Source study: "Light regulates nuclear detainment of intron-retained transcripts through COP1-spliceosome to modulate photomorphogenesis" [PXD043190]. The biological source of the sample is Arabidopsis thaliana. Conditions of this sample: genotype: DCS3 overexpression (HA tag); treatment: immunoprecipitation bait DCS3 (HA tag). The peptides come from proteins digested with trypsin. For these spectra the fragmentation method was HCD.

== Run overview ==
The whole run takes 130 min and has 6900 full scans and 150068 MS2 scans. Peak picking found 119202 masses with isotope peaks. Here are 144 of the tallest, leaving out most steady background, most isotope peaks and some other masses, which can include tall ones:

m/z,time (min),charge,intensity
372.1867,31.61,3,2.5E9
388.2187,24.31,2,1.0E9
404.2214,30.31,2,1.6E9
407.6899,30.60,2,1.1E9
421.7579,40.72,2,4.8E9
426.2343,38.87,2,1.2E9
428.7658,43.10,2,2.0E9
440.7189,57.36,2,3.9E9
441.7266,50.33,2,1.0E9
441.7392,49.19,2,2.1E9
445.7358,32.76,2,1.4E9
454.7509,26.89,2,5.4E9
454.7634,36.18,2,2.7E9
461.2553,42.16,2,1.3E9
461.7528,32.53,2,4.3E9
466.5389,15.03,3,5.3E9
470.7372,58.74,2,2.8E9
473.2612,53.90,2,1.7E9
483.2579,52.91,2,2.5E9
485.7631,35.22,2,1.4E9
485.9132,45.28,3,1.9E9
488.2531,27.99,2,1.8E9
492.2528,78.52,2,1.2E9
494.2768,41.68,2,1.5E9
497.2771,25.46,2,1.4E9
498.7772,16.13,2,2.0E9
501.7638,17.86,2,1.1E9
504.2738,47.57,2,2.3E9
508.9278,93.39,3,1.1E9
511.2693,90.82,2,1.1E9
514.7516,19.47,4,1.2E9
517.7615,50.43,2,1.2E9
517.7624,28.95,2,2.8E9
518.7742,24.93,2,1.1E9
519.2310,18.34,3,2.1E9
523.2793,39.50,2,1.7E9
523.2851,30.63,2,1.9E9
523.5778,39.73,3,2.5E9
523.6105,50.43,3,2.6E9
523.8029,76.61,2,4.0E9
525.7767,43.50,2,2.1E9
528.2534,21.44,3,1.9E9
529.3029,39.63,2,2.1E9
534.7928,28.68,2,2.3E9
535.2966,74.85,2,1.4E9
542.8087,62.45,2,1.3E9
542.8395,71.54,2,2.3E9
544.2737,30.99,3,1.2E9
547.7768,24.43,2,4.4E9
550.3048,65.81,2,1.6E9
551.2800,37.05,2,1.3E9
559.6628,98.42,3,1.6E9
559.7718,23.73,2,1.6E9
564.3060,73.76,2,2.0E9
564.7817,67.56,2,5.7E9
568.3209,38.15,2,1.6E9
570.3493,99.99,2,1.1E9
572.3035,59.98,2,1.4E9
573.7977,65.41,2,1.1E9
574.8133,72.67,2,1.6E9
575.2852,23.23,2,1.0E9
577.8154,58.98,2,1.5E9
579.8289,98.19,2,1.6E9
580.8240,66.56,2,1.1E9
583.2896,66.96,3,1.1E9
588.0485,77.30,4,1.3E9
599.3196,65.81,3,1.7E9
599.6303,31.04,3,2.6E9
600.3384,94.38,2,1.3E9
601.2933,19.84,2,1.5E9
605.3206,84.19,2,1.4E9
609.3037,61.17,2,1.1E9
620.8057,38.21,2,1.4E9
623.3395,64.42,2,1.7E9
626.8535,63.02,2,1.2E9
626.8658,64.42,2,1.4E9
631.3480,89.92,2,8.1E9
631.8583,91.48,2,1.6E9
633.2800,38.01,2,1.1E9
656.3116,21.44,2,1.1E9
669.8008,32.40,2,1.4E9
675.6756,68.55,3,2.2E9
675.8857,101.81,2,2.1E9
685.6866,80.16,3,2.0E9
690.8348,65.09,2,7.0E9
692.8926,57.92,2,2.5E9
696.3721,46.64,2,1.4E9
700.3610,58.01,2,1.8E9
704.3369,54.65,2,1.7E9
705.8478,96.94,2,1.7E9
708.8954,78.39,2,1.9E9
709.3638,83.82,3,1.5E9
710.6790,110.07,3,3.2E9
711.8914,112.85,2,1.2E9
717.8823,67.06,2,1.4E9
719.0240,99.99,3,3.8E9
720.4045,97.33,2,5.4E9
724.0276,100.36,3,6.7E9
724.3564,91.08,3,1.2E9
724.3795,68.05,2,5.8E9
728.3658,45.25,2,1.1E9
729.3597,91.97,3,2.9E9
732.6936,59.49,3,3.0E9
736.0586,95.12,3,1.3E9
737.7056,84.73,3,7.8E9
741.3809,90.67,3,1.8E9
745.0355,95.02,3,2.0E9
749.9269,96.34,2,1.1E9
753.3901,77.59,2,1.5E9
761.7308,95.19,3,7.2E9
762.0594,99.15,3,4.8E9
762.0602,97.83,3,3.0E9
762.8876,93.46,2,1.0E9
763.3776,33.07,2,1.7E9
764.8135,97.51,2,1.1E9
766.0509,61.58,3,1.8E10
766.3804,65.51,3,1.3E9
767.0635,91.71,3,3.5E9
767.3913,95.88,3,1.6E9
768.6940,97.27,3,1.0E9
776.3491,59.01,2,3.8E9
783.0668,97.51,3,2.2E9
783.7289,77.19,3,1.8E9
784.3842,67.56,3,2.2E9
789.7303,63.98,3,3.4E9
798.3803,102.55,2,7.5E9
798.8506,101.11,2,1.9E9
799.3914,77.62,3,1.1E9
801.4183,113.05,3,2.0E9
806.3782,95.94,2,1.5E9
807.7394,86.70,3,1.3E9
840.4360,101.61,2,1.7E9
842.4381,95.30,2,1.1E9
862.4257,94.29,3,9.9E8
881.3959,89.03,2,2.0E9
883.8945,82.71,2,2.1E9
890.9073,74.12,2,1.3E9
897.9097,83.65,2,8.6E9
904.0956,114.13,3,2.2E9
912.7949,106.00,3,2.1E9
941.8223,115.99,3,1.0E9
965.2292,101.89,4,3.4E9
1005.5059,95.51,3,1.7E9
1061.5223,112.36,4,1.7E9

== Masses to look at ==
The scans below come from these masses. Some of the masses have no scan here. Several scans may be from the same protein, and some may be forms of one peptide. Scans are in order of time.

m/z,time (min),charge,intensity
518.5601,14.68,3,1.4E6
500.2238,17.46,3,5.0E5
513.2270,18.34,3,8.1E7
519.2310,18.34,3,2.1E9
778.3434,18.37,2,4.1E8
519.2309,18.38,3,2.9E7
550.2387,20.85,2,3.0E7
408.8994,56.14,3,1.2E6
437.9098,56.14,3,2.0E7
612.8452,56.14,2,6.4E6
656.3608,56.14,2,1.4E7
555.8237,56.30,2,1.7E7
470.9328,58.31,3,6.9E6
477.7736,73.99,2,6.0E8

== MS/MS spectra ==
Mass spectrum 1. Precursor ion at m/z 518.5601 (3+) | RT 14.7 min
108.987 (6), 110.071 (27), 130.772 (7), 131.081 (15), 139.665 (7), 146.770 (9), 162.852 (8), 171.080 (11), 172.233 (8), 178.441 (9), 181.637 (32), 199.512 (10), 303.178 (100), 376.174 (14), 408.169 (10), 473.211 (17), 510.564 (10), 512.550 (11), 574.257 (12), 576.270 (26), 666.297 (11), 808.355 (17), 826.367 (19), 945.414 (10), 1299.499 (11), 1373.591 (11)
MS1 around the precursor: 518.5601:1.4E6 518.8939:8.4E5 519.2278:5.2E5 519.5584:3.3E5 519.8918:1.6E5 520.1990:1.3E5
Peak annotations: 303.178 = y2, 576.270 = y5, 808.355 = y7, 945.414 = y8, 473.211 = y8^2+, 574.257 = y10^2+, 408.169 = b8^2+, 131.081 = a2, 512.550 = precursor-H2O^3+, 110.071 = immonium H
Proposed peptide: GTM(+15.99)TTTHS(-18.01)YTGDQR 35%
From: Glyceraldehyde-3-phosphate dehydrogenase GAPA1, chloroplastic (GAPA1, P25856) (or a close relative), if the peptide is right

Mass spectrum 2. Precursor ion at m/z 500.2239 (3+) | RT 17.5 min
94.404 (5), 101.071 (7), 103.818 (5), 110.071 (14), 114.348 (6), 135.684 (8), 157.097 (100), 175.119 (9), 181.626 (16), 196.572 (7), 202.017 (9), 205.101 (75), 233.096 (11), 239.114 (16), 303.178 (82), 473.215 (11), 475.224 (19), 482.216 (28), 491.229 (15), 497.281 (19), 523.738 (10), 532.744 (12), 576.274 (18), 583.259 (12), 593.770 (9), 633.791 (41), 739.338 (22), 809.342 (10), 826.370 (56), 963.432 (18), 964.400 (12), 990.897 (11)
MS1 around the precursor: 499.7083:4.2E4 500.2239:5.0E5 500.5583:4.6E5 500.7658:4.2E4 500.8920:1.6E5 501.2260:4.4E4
Peak annotations: 175.119 = y1, 303.178 = y2, 475.224 = y4, 576.274 = y5, 739.338 = y6, 826.370 = y7, 963.432 = y8, 482.216 = y8^2+, 532.744 = y9^2+, 583.259 = y10^2+, 633.791 = y11^2+, 233.096 = b2, 809.342 = y7-NH3, 473.215 = y8-H2O^2+, 523.738 = y9-H2O^2+, 205.101 = a2, 239.114 = int. TH, 101.071 = immonium Q, 110.071 = immonium H
Proposed peptide: TMTTTHSYTGDQR 99%
From: Glyceraldehyde-3-phosphate dehydrogenase GAPA1, chloroplastic (GAPA1, P25856) (or a close relative)

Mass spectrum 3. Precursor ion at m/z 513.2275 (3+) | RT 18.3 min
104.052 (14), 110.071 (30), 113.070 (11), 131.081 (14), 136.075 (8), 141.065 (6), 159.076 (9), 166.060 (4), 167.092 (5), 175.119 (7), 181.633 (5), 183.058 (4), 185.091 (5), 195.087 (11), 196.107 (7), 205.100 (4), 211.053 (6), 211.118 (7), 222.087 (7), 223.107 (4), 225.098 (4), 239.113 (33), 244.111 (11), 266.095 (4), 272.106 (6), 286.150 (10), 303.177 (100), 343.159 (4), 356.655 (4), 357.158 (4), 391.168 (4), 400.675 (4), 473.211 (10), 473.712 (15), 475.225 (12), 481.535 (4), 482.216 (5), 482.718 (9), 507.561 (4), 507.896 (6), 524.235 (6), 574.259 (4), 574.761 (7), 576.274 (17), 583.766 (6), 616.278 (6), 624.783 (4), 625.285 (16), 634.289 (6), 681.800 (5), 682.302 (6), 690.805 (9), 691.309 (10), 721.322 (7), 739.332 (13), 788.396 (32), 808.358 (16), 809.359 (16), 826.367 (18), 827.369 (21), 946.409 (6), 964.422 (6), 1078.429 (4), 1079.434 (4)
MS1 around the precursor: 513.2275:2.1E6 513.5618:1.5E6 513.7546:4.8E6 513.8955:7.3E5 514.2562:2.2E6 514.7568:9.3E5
Peak annotations: 175.119 = y1, 303.177 = y2, 475.225 = y4, 576.274 = y5, 739.332 = y6, 826.367 = y7, 482.216 = y8^2+, 574.259 = y10^2+, 624.783 = y11^2+, 159.076 = b2, 391.168 = b4, 356.655 = b7^2+, 286.150 = y2-NH3, 721.322 = y6-H2O, 808.358 = y7-H2O, 473.211 = y8-H2O^2+, 141.065 = b2-H2O, 272.106 = b3-H2O, 131.081 = a2, 185.091 = int. TT(-18.01), 225.098 = int. HS, 104.052 = immonium M, 110.071 = immonium H, 136.075 = immonium Y, 809.359 = y7-H2O isotope
Proposed peptide: GTMTTT(-18.01)HSYTGDQR 40% / GTMTT(-18.01)THSYTGDQR 40% / GTMTTTHS(-18.01)YTGDQR 5%
From: Glyceraldehyde-3-phosphate dehydrogenase GAPA1, chloroplastic (GAPA1, P25856) (or a close relative)

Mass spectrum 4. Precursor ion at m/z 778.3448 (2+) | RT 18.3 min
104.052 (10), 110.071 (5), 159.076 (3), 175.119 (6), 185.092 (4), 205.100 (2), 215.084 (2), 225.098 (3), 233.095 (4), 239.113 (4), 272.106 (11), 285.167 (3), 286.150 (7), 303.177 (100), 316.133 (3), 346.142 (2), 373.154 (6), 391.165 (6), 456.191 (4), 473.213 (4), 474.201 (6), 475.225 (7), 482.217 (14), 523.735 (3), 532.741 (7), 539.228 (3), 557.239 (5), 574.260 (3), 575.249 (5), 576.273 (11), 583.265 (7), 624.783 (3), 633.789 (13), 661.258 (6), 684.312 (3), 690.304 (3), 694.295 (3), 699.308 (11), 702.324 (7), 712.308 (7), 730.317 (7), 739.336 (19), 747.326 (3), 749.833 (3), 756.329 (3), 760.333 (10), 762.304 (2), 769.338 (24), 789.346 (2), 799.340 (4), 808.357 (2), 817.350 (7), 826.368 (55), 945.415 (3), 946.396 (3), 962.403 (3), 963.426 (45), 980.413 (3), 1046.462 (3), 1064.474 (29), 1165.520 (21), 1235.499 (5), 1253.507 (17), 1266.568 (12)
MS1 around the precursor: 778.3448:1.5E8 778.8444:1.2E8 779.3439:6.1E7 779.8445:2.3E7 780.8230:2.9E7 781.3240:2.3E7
Relative to scan 2, the neutral mass is about 57.03 Da heavier. Shared peaks include that scan's y5, y6, y7, y8, y8^2+, y9^2+, y10^2+ and y11^2+.
Peak annotations: 175.119 = y1, 303.177 = y2, 475.225 = y4, 576.273 = y5, 739.336 = y6, 826.368 = y7, 963.426 = y8, 482.217 = y8^2+, 1064.474 = y9, 532.741 = y9^2+, 1165.520 = y10, 583.265 = y10^2+, 1266.568 = y11, 633.789 = y11^2+, 699.308 = y12^2+, 749.833 = y13^2+, 159.076 = b2, 391.165 = b4, 730.317 = b7, 817.350 = b8, 980.413 = b9, 1253.507 = b12, 285.167 = y2-H2O, 286.150 = y2-NH3, 808.357 = y7-H2O, 945.415 = y8-H2O, 946.396 = y8-NH3, 473.213 = y8-H2O^2+, 1046.462 = y9-H2O, 523.735 = y9-H2O^2+, 574.260 = y10-H2O^2+, 624.783 = y11-H2O^2+, 690.304 = y12-H2O^2+, 272.106 = b3-H2O, 373.154 = b4-H2O, 474.201 = b5-H2O, 575.249 = b6-H2O, 712.308 = b7-H2O, 799.340 = b8-H2O, 962.403 = b9-H2O, 1235.499 = b12-H2O, 702.324 = a7, 769.338 = precursor-H2O^2+, 205.100 = int. TM-CO, 215.084 = int. TM-H2O, 225.098 = int. HS, 233.095 = int. TM, 239.113 = int. TH, 104.052 = immonium M, 110.071 = immonium H
Proposed peptide: GTMTTTHSYTGDQR 99%
From: Glyceraldehyde-3-phosphate dehydrogenase GAPA1, chloroplastic (GAPA1, P25856) (or a close relative)

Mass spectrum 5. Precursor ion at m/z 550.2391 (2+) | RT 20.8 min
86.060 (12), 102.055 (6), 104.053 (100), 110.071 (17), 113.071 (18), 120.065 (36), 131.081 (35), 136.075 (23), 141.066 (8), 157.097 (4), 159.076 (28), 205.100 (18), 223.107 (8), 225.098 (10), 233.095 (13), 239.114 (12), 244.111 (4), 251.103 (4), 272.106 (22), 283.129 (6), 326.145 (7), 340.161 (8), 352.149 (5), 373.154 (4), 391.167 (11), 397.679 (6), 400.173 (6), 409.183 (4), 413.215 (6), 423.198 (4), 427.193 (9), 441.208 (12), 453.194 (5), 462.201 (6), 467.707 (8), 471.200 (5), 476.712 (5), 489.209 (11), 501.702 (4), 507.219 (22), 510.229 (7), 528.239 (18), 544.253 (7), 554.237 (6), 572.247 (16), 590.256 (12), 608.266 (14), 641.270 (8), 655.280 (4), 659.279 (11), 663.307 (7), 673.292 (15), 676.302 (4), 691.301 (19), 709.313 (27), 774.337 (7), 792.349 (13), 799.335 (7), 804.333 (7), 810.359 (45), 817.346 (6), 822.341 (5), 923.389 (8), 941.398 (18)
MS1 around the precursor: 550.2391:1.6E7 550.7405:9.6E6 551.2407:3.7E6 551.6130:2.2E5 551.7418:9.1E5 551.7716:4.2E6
Compared with scan 4, this peptide measures about 456.21 Da lighter. Recurring here: that scan's b2, b4 and b8. Shifted by that mass: that scan's y5 to 120.065 (y1 here), y6 to 283.129 (y2 here), y8 to 507.219 (y4 here), y9 to 608.266 (y5 here), y10 to 709.313 (y6 here).
Peak annotations: 120.065 = y1, 283.129 = y2, 507.219 = y4, 608.266 = y5, 709.313 = y6, 810.359 = y7, 941.398 = y8, 471.200 = y8^2+, 159.076 = b2, 391.167 = b4, 817.346 = b8, 409.183 = b8^2+, 102.055 = y1-H2O, 352.149 = y3-H2O, 489.209 = y4-H2O, 590.256 = y5-H2O, 691.301 = y6-H2O, 792.349 = y7-H2O, 923.389 = y8-H2O, 462.201 = y8-H2O^2+, 141.066 = b2-H2O, 272.106 = b3-H2O, 373.154 = b4-H2O, 799.335 = b8-H2O, 400.173 = b8-H2O^2+, 131.081 = a2, 205.100 = int. TM-CO, 223.107 = int. SY-CO, 225.098 = int. HS, 233.095 = int. TM, 239.114 = int. TH, 251.103 = int. SY, 326.145 = int. THS, 340.161 = int. TTH, 427.193 = int. TTHS, 441.208 = int. TTTH, 104.053 = immonium M, 110.071 = immonium H, 136.075 = immonium Y
Proposed peptide: GTMTTTHSYT 99%
From: Glyceraldehyde-3-phosphate dehydrogenase GAPA1, chloroplastic (GAPA1, P25856) (or a close relative)

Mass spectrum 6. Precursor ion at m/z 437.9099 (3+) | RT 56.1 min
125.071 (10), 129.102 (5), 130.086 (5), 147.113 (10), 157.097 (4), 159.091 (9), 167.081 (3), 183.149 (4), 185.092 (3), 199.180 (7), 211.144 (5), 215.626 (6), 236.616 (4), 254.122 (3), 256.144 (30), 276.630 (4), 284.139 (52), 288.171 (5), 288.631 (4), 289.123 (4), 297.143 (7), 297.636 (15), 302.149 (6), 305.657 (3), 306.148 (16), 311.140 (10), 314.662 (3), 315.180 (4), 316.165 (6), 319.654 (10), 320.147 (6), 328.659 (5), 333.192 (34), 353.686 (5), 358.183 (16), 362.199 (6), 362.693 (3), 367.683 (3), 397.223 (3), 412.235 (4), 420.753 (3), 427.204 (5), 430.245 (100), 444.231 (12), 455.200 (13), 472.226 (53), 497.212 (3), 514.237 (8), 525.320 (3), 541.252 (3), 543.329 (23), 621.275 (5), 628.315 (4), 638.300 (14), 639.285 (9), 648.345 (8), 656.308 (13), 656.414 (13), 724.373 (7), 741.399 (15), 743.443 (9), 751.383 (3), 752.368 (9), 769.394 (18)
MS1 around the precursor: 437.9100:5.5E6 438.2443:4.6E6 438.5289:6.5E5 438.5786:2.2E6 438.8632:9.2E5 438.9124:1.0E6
Peak annotations: 147.113 = y1, 333.192 = y2, 430.245 = y3, 215.626 = y3^2+, 543.329 = y4, 656.414 = y5, 743.443 = y6, 420.753 = y7^2+, 358.183 = b3, 472.226 = b4, 236.616 = b4^2+, 656.308 = b6, 328.659 = b6^2+, 769.394 = b7, 129.102 = y1-H2O, 130.086 = y1-NH3, 315.180 = y2-H2O, 316.165 = y2-NH3, 525.320 = y4-H2O, 412.235 = y7-NH3^2+, 455.200 = b4-NH3, 276.630 = b5-NH3^2+, 638.300 = b6-H2O, 639.285 = b6-NH3, 319.654 = b6-H2O^2+, 320.147 = b6-NH3^2+, 751.383 = b7-H2O, 752.368 = b7-NH3, 444.231 = a4, 628.315 = a6, 741.399 = a7, 157.097 = int. PS-CO, 167.081 = int. PS-H2O, 183.149 = int. LP-CO, 185.092 = int. PS, 211.144 = int. LP, 256.144 = int. PW-CO, 284.139 = int. PW, 397.223 = int. LPW, 159.091 = immonium W
Proposed peptide: SNRNPSLLPWK 99%
From: Glyceraldehyde-3-phosphate dehydrogenase GAPA1, chloroplastic (GAPA1, P25856)

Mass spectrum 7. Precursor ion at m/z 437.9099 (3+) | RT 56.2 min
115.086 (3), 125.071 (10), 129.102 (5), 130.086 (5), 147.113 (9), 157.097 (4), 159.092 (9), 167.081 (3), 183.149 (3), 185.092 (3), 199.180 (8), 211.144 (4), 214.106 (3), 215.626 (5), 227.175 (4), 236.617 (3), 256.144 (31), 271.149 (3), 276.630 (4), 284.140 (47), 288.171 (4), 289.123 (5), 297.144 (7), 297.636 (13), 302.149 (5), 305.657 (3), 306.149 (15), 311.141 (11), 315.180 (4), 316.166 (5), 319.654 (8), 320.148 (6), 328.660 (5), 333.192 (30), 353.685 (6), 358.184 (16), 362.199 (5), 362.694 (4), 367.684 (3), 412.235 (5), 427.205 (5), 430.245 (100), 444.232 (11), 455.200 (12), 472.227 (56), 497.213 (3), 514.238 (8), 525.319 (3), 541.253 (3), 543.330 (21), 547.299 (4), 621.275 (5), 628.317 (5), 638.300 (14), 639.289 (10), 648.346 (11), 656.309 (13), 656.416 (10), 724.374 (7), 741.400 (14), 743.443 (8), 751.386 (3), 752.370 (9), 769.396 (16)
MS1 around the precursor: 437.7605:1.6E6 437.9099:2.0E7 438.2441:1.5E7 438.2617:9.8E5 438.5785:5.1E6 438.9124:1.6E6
Same precursor as scan 6 and at about the same time. Recurring here: scan 6's b7, y1, y2, y3, y3^2+, y4, y5 and y6.
Peak annotations: 147.113 = y1, 333.192 = y2, 430.245 = y3, 215.626 = y3^2+, 543.330 = y4, 656.416 = y5, 743.443 = y6, 358.184 = b3, 472.227 = b4, 236.617 = b4^2+, 656.309 = b6, 328.660 = b6^2+, 769.396 = b7, 129.102 = y1-H2O, 130.086 = y1-NH3, 315.180 = y2-H2O, 316.166 = y2-NH3, 525.319 = y4-H2O, 412.235 = y7-NH3^2+, 455.200 = b4-NH3, 276.630 = b5-NH3^2+, 638.300 = b6-H2O, 639.289 = b6-NH3, 319.654 = b6-H2O^2+, 320.148 = b6-NH3^2+, 751.386 = b7-H2O, 752.370 = b7-NH3, 444.232 = a4, 628.317 = a6, 741.400 = a7, 157.097 = int. PS-CO, 167.081 = int. PS-H2O, 183.149 = int. LP-CO, 185.092 = int. PS, 199.180 = int. LL-CO, 211.144 = int. LP, 227.175 = int. LL, 256.144 = int. PW-CO, 284.140 = int. PW, 159.092 = immonium W
Proposed peptide: SNRNPSLLPWK 99%
From: Glyceraldehyde-3-phosphate dehydrogenase GAPA1, chloroplastic (GAPA1, P25856)

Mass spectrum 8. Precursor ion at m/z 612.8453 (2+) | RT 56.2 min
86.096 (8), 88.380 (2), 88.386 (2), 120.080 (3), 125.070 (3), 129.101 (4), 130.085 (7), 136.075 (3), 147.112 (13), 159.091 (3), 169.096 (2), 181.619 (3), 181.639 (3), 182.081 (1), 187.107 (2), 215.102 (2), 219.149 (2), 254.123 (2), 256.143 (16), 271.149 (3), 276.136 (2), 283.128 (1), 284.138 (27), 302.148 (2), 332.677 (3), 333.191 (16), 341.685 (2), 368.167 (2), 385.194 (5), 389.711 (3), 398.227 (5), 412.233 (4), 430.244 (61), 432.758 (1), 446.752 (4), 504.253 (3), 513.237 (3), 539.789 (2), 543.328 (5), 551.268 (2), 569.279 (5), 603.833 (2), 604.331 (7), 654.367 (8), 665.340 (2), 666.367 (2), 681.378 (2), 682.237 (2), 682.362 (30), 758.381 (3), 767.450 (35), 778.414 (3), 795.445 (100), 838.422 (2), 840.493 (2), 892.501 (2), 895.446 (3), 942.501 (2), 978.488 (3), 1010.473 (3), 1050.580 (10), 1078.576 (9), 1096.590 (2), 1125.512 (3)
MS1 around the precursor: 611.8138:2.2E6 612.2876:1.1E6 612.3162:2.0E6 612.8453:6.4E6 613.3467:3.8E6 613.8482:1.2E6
Relative to scan 6, this peptide measures about 87.03 Da lighter. The two peak together, so the shorter may have broken off the longer in the ion source. The peaks in common include that scan's y1, y2, y3 and y4. Shifted by that mass: that scan's b3 to 271.149 (b2 here), b4 to 385.194 (b3 here), b6 to 569.279 (b5 here), b7 to 682.362 (b6 here).
Peak annotations: 147.112 = y1, 333.191 = y2, 430.244 = y3, 543.328 = y4, 840.493 = y7, 271.149 = b2, 385.194 = b3, 569.279 = b5, 682.362 = b6, 341.685 = b6^2+, 795.445 = b7, 398.227 = b7^2+, 892.501 = b8, 446.752 = b8^2+, 1078.576 = b9, 539.789 = b9^2+, 129.101 = y1-H2O, 130.085 = y1-NH3, 412.233 = y7-NH3^2+, 254.123 = b2-NH3, 368.167 = b3-NH3, 551.268 = b5-H2O, 276.136 = b5-H2O^2+, 665.340 = b6-NH3, 332.677 = b6-H2O^2+, 778.414 = b7-NH3, 389.711 = b7-NH3^2+, 654.367 = a6, 767.450 = a7, 1050.580 = a9, 603.833 = precursor-H2O^2+, 604.331 = precursor-NH3^2+, 256.143 = int. PW-CO, 284.138 = int. PW, 86.096 = immonium L/I, 159.091 = immonium W
Proposed peptide: NRNPSLLPWK 99%
From: Glyceraldehyde-3-phosphate dehydrogenase GAPA1, chloroplastic (GAPA1, P25856)

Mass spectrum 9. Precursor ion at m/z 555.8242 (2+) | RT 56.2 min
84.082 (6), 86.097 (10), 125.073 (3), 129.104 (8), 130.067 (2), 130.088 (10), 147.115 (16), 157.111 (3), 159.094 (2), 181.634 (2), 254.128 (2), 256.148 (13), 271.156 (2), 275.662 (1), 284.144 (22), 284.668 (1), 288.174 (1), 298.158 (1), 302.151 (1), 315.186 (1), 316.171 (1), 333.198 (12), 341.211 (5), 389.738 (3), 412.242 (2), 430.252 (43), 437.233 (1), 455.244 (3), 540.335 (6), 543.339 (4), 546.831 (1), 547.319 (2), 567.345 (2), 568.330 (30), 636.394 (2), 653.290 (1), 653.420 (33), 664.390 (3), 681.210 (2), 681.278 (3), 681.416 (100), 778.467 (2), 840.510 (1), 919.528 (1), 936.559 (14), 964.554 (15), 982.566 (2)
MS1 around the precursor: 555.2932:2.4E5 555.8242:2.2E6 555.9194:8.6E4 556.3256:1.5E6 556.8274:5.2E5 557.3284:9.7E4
Compared with scan 8, the neutral mass is about 114.04 Da lighter. Shared peaks include that scan's y1, y2, y3, y4 and y7. Moved by the same mass, divided by the ion's charge: that scan's b3 to 271.156 (b2 here), b5 to 455.244 (b4 here), b6 to 568.330 (b5 here), b6^2+ to 284.668 (b5^2+ here), b7 to 681.416 (b6 here).
Peak annotations: 147.115 = y1, 333.198 = y2, 430.252 = y3, 543.339 = y4, 840.510 = y7, 271.156 = b2, 455.244 = b4, 568.330 = b5, 284.668 = b5^2+, 681.416 = b6, 341.211 = b6^2+, 778.467 = b7, 389.738 = b7^2+, 964.554 = b8, 129.104 = y1-H2O, 130.088 = y1-NH3, 315.186 = y2-H2O, 316.171 = y2-NH3, 412.242 = y7-NH3^2+, 254.128 = b2-NH3, 437.233 = b4-H2O, 275.662 = b5-H2O^2+, 664.390 = b6-NH3, 540.335 = a5, 653.420 = a6, 936.559 = a8, 546.831 = precursor-H2O^2+, 547.319 = precursor-NH3^2+, 256.148 = int. PW-CO, 284.144 = int. PW, 84.082 = immonium K-NH3, 86.097 = immonium L/I, 159.094 = immonium W
Proposed peptide: RNPSLLPWK 99%
From: Glyceraldehyde-3-phosphate dehydrogenase GAPA1, chloroplastic (GAPA1, P25856)

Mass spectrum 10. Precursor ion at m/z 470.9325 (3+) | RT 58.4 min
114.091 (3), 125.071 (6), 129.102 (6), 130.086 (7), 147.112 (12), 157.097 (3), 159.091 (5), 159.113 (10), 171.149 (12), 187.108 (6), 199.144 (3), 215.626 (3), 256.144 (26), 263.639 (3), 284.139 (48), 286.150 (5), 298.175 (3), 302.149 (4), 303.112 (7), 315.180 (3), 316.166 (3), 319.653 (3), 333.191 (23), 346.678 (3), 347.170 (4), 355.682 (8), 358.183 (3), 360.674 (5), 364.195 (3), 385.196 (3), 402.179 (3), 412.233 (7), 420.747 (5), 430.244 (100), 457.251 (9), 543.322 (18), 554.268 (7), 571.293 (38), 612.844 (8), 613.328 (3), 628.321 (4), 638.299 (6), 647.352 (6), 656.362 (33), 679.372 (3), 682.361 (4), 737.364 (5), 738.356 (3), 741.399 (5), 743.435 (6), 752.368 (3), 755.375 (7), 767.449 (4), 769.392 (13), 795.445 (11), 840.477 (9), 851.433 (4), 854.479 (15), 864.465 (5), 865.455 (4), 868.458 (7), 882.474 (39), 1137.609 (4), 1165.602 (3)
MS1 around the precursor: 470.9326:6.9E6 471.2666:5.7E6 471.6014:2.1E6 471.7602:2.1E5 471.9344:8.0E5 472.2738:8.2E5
Compared with scan 6, the neutral mass is about 99.07 Da heavier. Recurring here: scan 6's y1, y2, y3, y3^2+, y4 and y7^2+. Shifted by that mass, divided by the ion's charge: scan 6's b3 to 457.251 (b4 here), b4 to 571.293 (b5 here), b4^2+ to 286.150 (b5^2+ here), b6 to 755.375 (b7 here), b7 to 868.458 (b8 here).
Peak annotations: 147.112 = y1, 333.191 = y2, 430.244 = y3, 215.626 = y3^2+, 543.322 = y4, 420.747 = y7^2+, 612.844 = y10^2+, 656.362 = y11^2+, 187.108 = b2, 457.251 = b4, 571.293 = b5, 286.150 = b5^2+, 755.375 = b7, 868.458 = b8, 129.102 = y1-H2O, 130.086 = y1-NH3, 315.180 = y2-H2O, 316.166 = y2-NH3, 412.233 = y7-NH3^2+, 647.352 = y11-H2O^2+, 554.268 = b5-NH3, 737.364 = b7-H2O, 738.356 = b7-NH3, 851.433 = b8-NH3, 159.113 = a2, 256.144 = int. PW-CO, 284.139 = int. PW, 298.175 = int. PSL, 358.183 = int. SNR, 385.196 = int. NRN, 159.091 = immonium W
Proposed peptide: VSNRNPSLLPWK 99%
From: Glyceraldehyde-3-phosphate dehydrogenase GAPA1, chloroplastic (GAPA1, P25856)

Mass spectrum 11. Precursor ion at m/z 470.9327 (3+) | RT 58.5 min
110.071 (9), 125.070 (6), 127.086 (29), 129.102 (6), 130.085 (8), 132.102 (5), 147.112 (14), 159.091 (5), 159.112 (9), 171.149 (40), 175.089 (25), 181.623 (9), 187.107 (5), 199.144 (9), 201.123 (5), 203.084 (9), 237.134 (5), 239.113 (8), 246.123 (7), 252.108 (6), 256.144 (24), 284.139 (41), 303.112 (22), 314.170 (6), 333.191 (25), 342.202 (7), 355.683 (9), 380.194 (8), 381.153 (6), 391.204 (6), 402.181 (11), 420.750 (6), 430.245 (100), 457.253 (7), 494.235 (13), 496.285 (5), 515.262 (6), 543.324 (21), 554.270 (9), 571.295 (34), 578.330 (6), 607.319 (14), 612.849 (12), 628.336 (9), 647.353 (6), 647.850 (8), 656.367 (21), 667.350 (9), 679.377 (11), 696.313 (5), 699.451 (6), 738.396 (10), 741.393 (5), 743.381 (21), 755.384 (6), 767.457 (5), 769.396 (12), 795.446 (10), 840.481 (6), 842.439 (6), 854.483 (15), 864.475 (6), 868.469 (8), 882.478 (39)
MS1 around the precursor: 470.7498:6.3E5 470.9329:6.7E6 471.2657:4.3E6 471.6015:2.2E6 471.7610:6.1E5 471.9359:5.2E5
Same precursor as scan 10 and at about the same time. The peaks in common include scan 10's b8, y1, y2, y3, y4, y7^2+, y10^2+ and y11^2+.
Peak annotations: 147.112 = y1, 333.191 = y2, 430.245 = y3, 543.324 = y4, 840.481 = y7, 420.750 = y7^2+, 612.849 = y10^2+, 656.367 = y11^2+, 187.107 = b2, 457.253 = b4, 571.295 = b5, 755.384 = b7, 868.469 = b8, 129.102 = y1-H2O, 130.085 = y1-NH3, 647.353 = y11-H2O^2+, 647.850 = y11-NH3^2+, 554.270 = b5-NH3, 159.112 = a2, 159.091 = immonium W
Proposed peptide: VSNRNPSLLPWK 99%
From: Glyceraldehyde-3-phosphate dehydrogenase GAPA1, chloroplastic (GAPA1, P25856)

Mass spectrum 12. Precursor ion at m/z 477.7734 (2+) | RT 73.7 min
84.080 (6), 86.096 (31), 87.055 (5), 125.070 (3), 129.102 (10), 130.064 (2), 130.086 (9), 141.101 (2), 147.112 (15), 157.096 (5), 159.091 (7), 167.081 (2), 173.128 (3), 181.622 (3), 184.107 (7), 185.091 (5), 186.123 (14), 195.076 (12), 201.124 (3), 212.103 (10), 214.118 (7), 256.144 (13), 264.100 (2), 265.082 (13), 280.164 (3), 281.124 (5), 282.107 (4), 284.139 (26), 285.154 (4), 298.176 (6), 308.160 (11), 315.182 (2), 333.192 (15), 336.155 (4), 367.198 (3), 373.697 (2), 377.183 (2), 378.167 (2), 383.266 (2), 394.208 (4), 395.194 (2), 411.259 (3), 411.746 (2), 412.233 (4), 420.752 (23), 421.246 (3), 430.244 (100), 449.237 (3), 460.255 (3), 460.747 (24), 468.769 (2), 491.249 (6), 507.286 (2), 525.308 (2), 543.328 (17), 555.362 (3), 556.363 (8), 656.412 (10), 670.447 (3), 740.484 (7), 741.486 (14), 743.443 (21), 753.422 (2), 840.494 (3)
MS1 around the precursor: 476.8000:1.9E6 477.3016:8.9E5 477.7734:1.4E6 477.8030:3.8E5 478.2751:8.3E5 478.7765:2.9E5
Against scan 9, the neutral mass is about 156.10 Da lighter. Recurring here: that scan's y1, y2, y3, y4 and y7.
Peak annotations: 147.112 = y1, 333.192 = y2, 430.244 = y3, 543.328 = y4, 656.412 = y5, 743.443 = y6, 840.494 = y7, 420.752 = y7^2+, 212.103 = b2, 129.102 = y1-H2O, 130.086 = y1-NH3, 315.182 = y2-H2O, 412.233 = y3-H2O, 411.746 = y7-H2O^2+, 195.076 = b2-NH3, 281.124 = b3-H2O, 282.107 = b3-NH3, 394.208 = b4-H2O, 395.194 = b4-NH3, 507.286 = b5-H2O, 87.055 = a1, 184.107 = a2, 468.769 = precursor-H2O^2+, 157.096 = int. PS-CO, 167.081 = int. PS-H2O, 173.128 = int. SL-CO, 185.091 = int. PS, 201.124 = int. SL, 256.144 = int. PW-CO, 280.164 = int. PSL-H2O, 284.139 = int. PW, 298.176 = int. PSL, 411.259 = int. PSLL, 84.080 = immonium K-NH3, 86.096 = immonium L/I, 159.091 = immonium W
Proposed peptide: NPSLLPWK 99%
From: Glyceraldehyde-3-phosphate dehydrogenase GAPA1, chloroplastic (GAPA1, P25856)

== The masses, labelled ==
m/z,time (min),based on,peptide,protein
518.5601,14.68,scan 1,GTM(+15.99)TTTHS(-18.01)YTGDQR (only a guess),"GAPA1 (or a close relative), if the peptide is right"
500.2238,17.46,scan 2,TMTTTHSYTGDQR,GAPA1 (or a close relative)
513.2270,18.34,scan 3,GTMTTT(-18.01)HSYTGDQR (site uncertain),GAPA1 (or a close relative)
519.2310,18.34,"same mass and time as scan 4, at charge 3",GTMTTTHSYTGDQR,GAPA1 (or a close relative)
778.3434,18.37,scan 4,GTMTTTHSYTGDQR,GAPA1 (or a close relative)
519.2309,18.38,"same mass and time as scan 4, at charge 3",GTMTTTHSYTGDQR,GAPA1 (or a close relative)
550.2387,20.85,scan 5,GTMTTTHSYT,GAPA1 (or a close relative)
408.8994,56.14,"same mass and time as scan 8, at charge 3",NRNPSLLPWK,GAPA1
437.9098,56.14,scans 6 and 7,SNRNPSLLPWK,GAPA1
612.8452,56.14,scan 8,NRNPSLLPWK,GAPA1
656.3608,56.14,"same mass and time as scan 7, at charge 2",SNRNPSLLPWK,GAPA1
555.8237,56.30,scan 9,RNPSLLPWK,GAPA1
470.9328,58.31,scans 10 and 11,VSNRNPSLLPWK,GAPA1
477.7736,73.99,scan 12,NPSLLPWK,GAPA1

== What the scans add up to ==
- Scans 2, 3, 4, 5, 6, 7, 8, 9, 10, 11 and 12: 8 peptides of Glyceraldehyde-3-phosphate dehydrogenase GAPA1, chloroplastic (GAPA1, P25856). These scans cover residues 137-148 and 234-247 of its 396 residues. 3 of the peptides could also come from a close relative. Scan 1 may belong here too.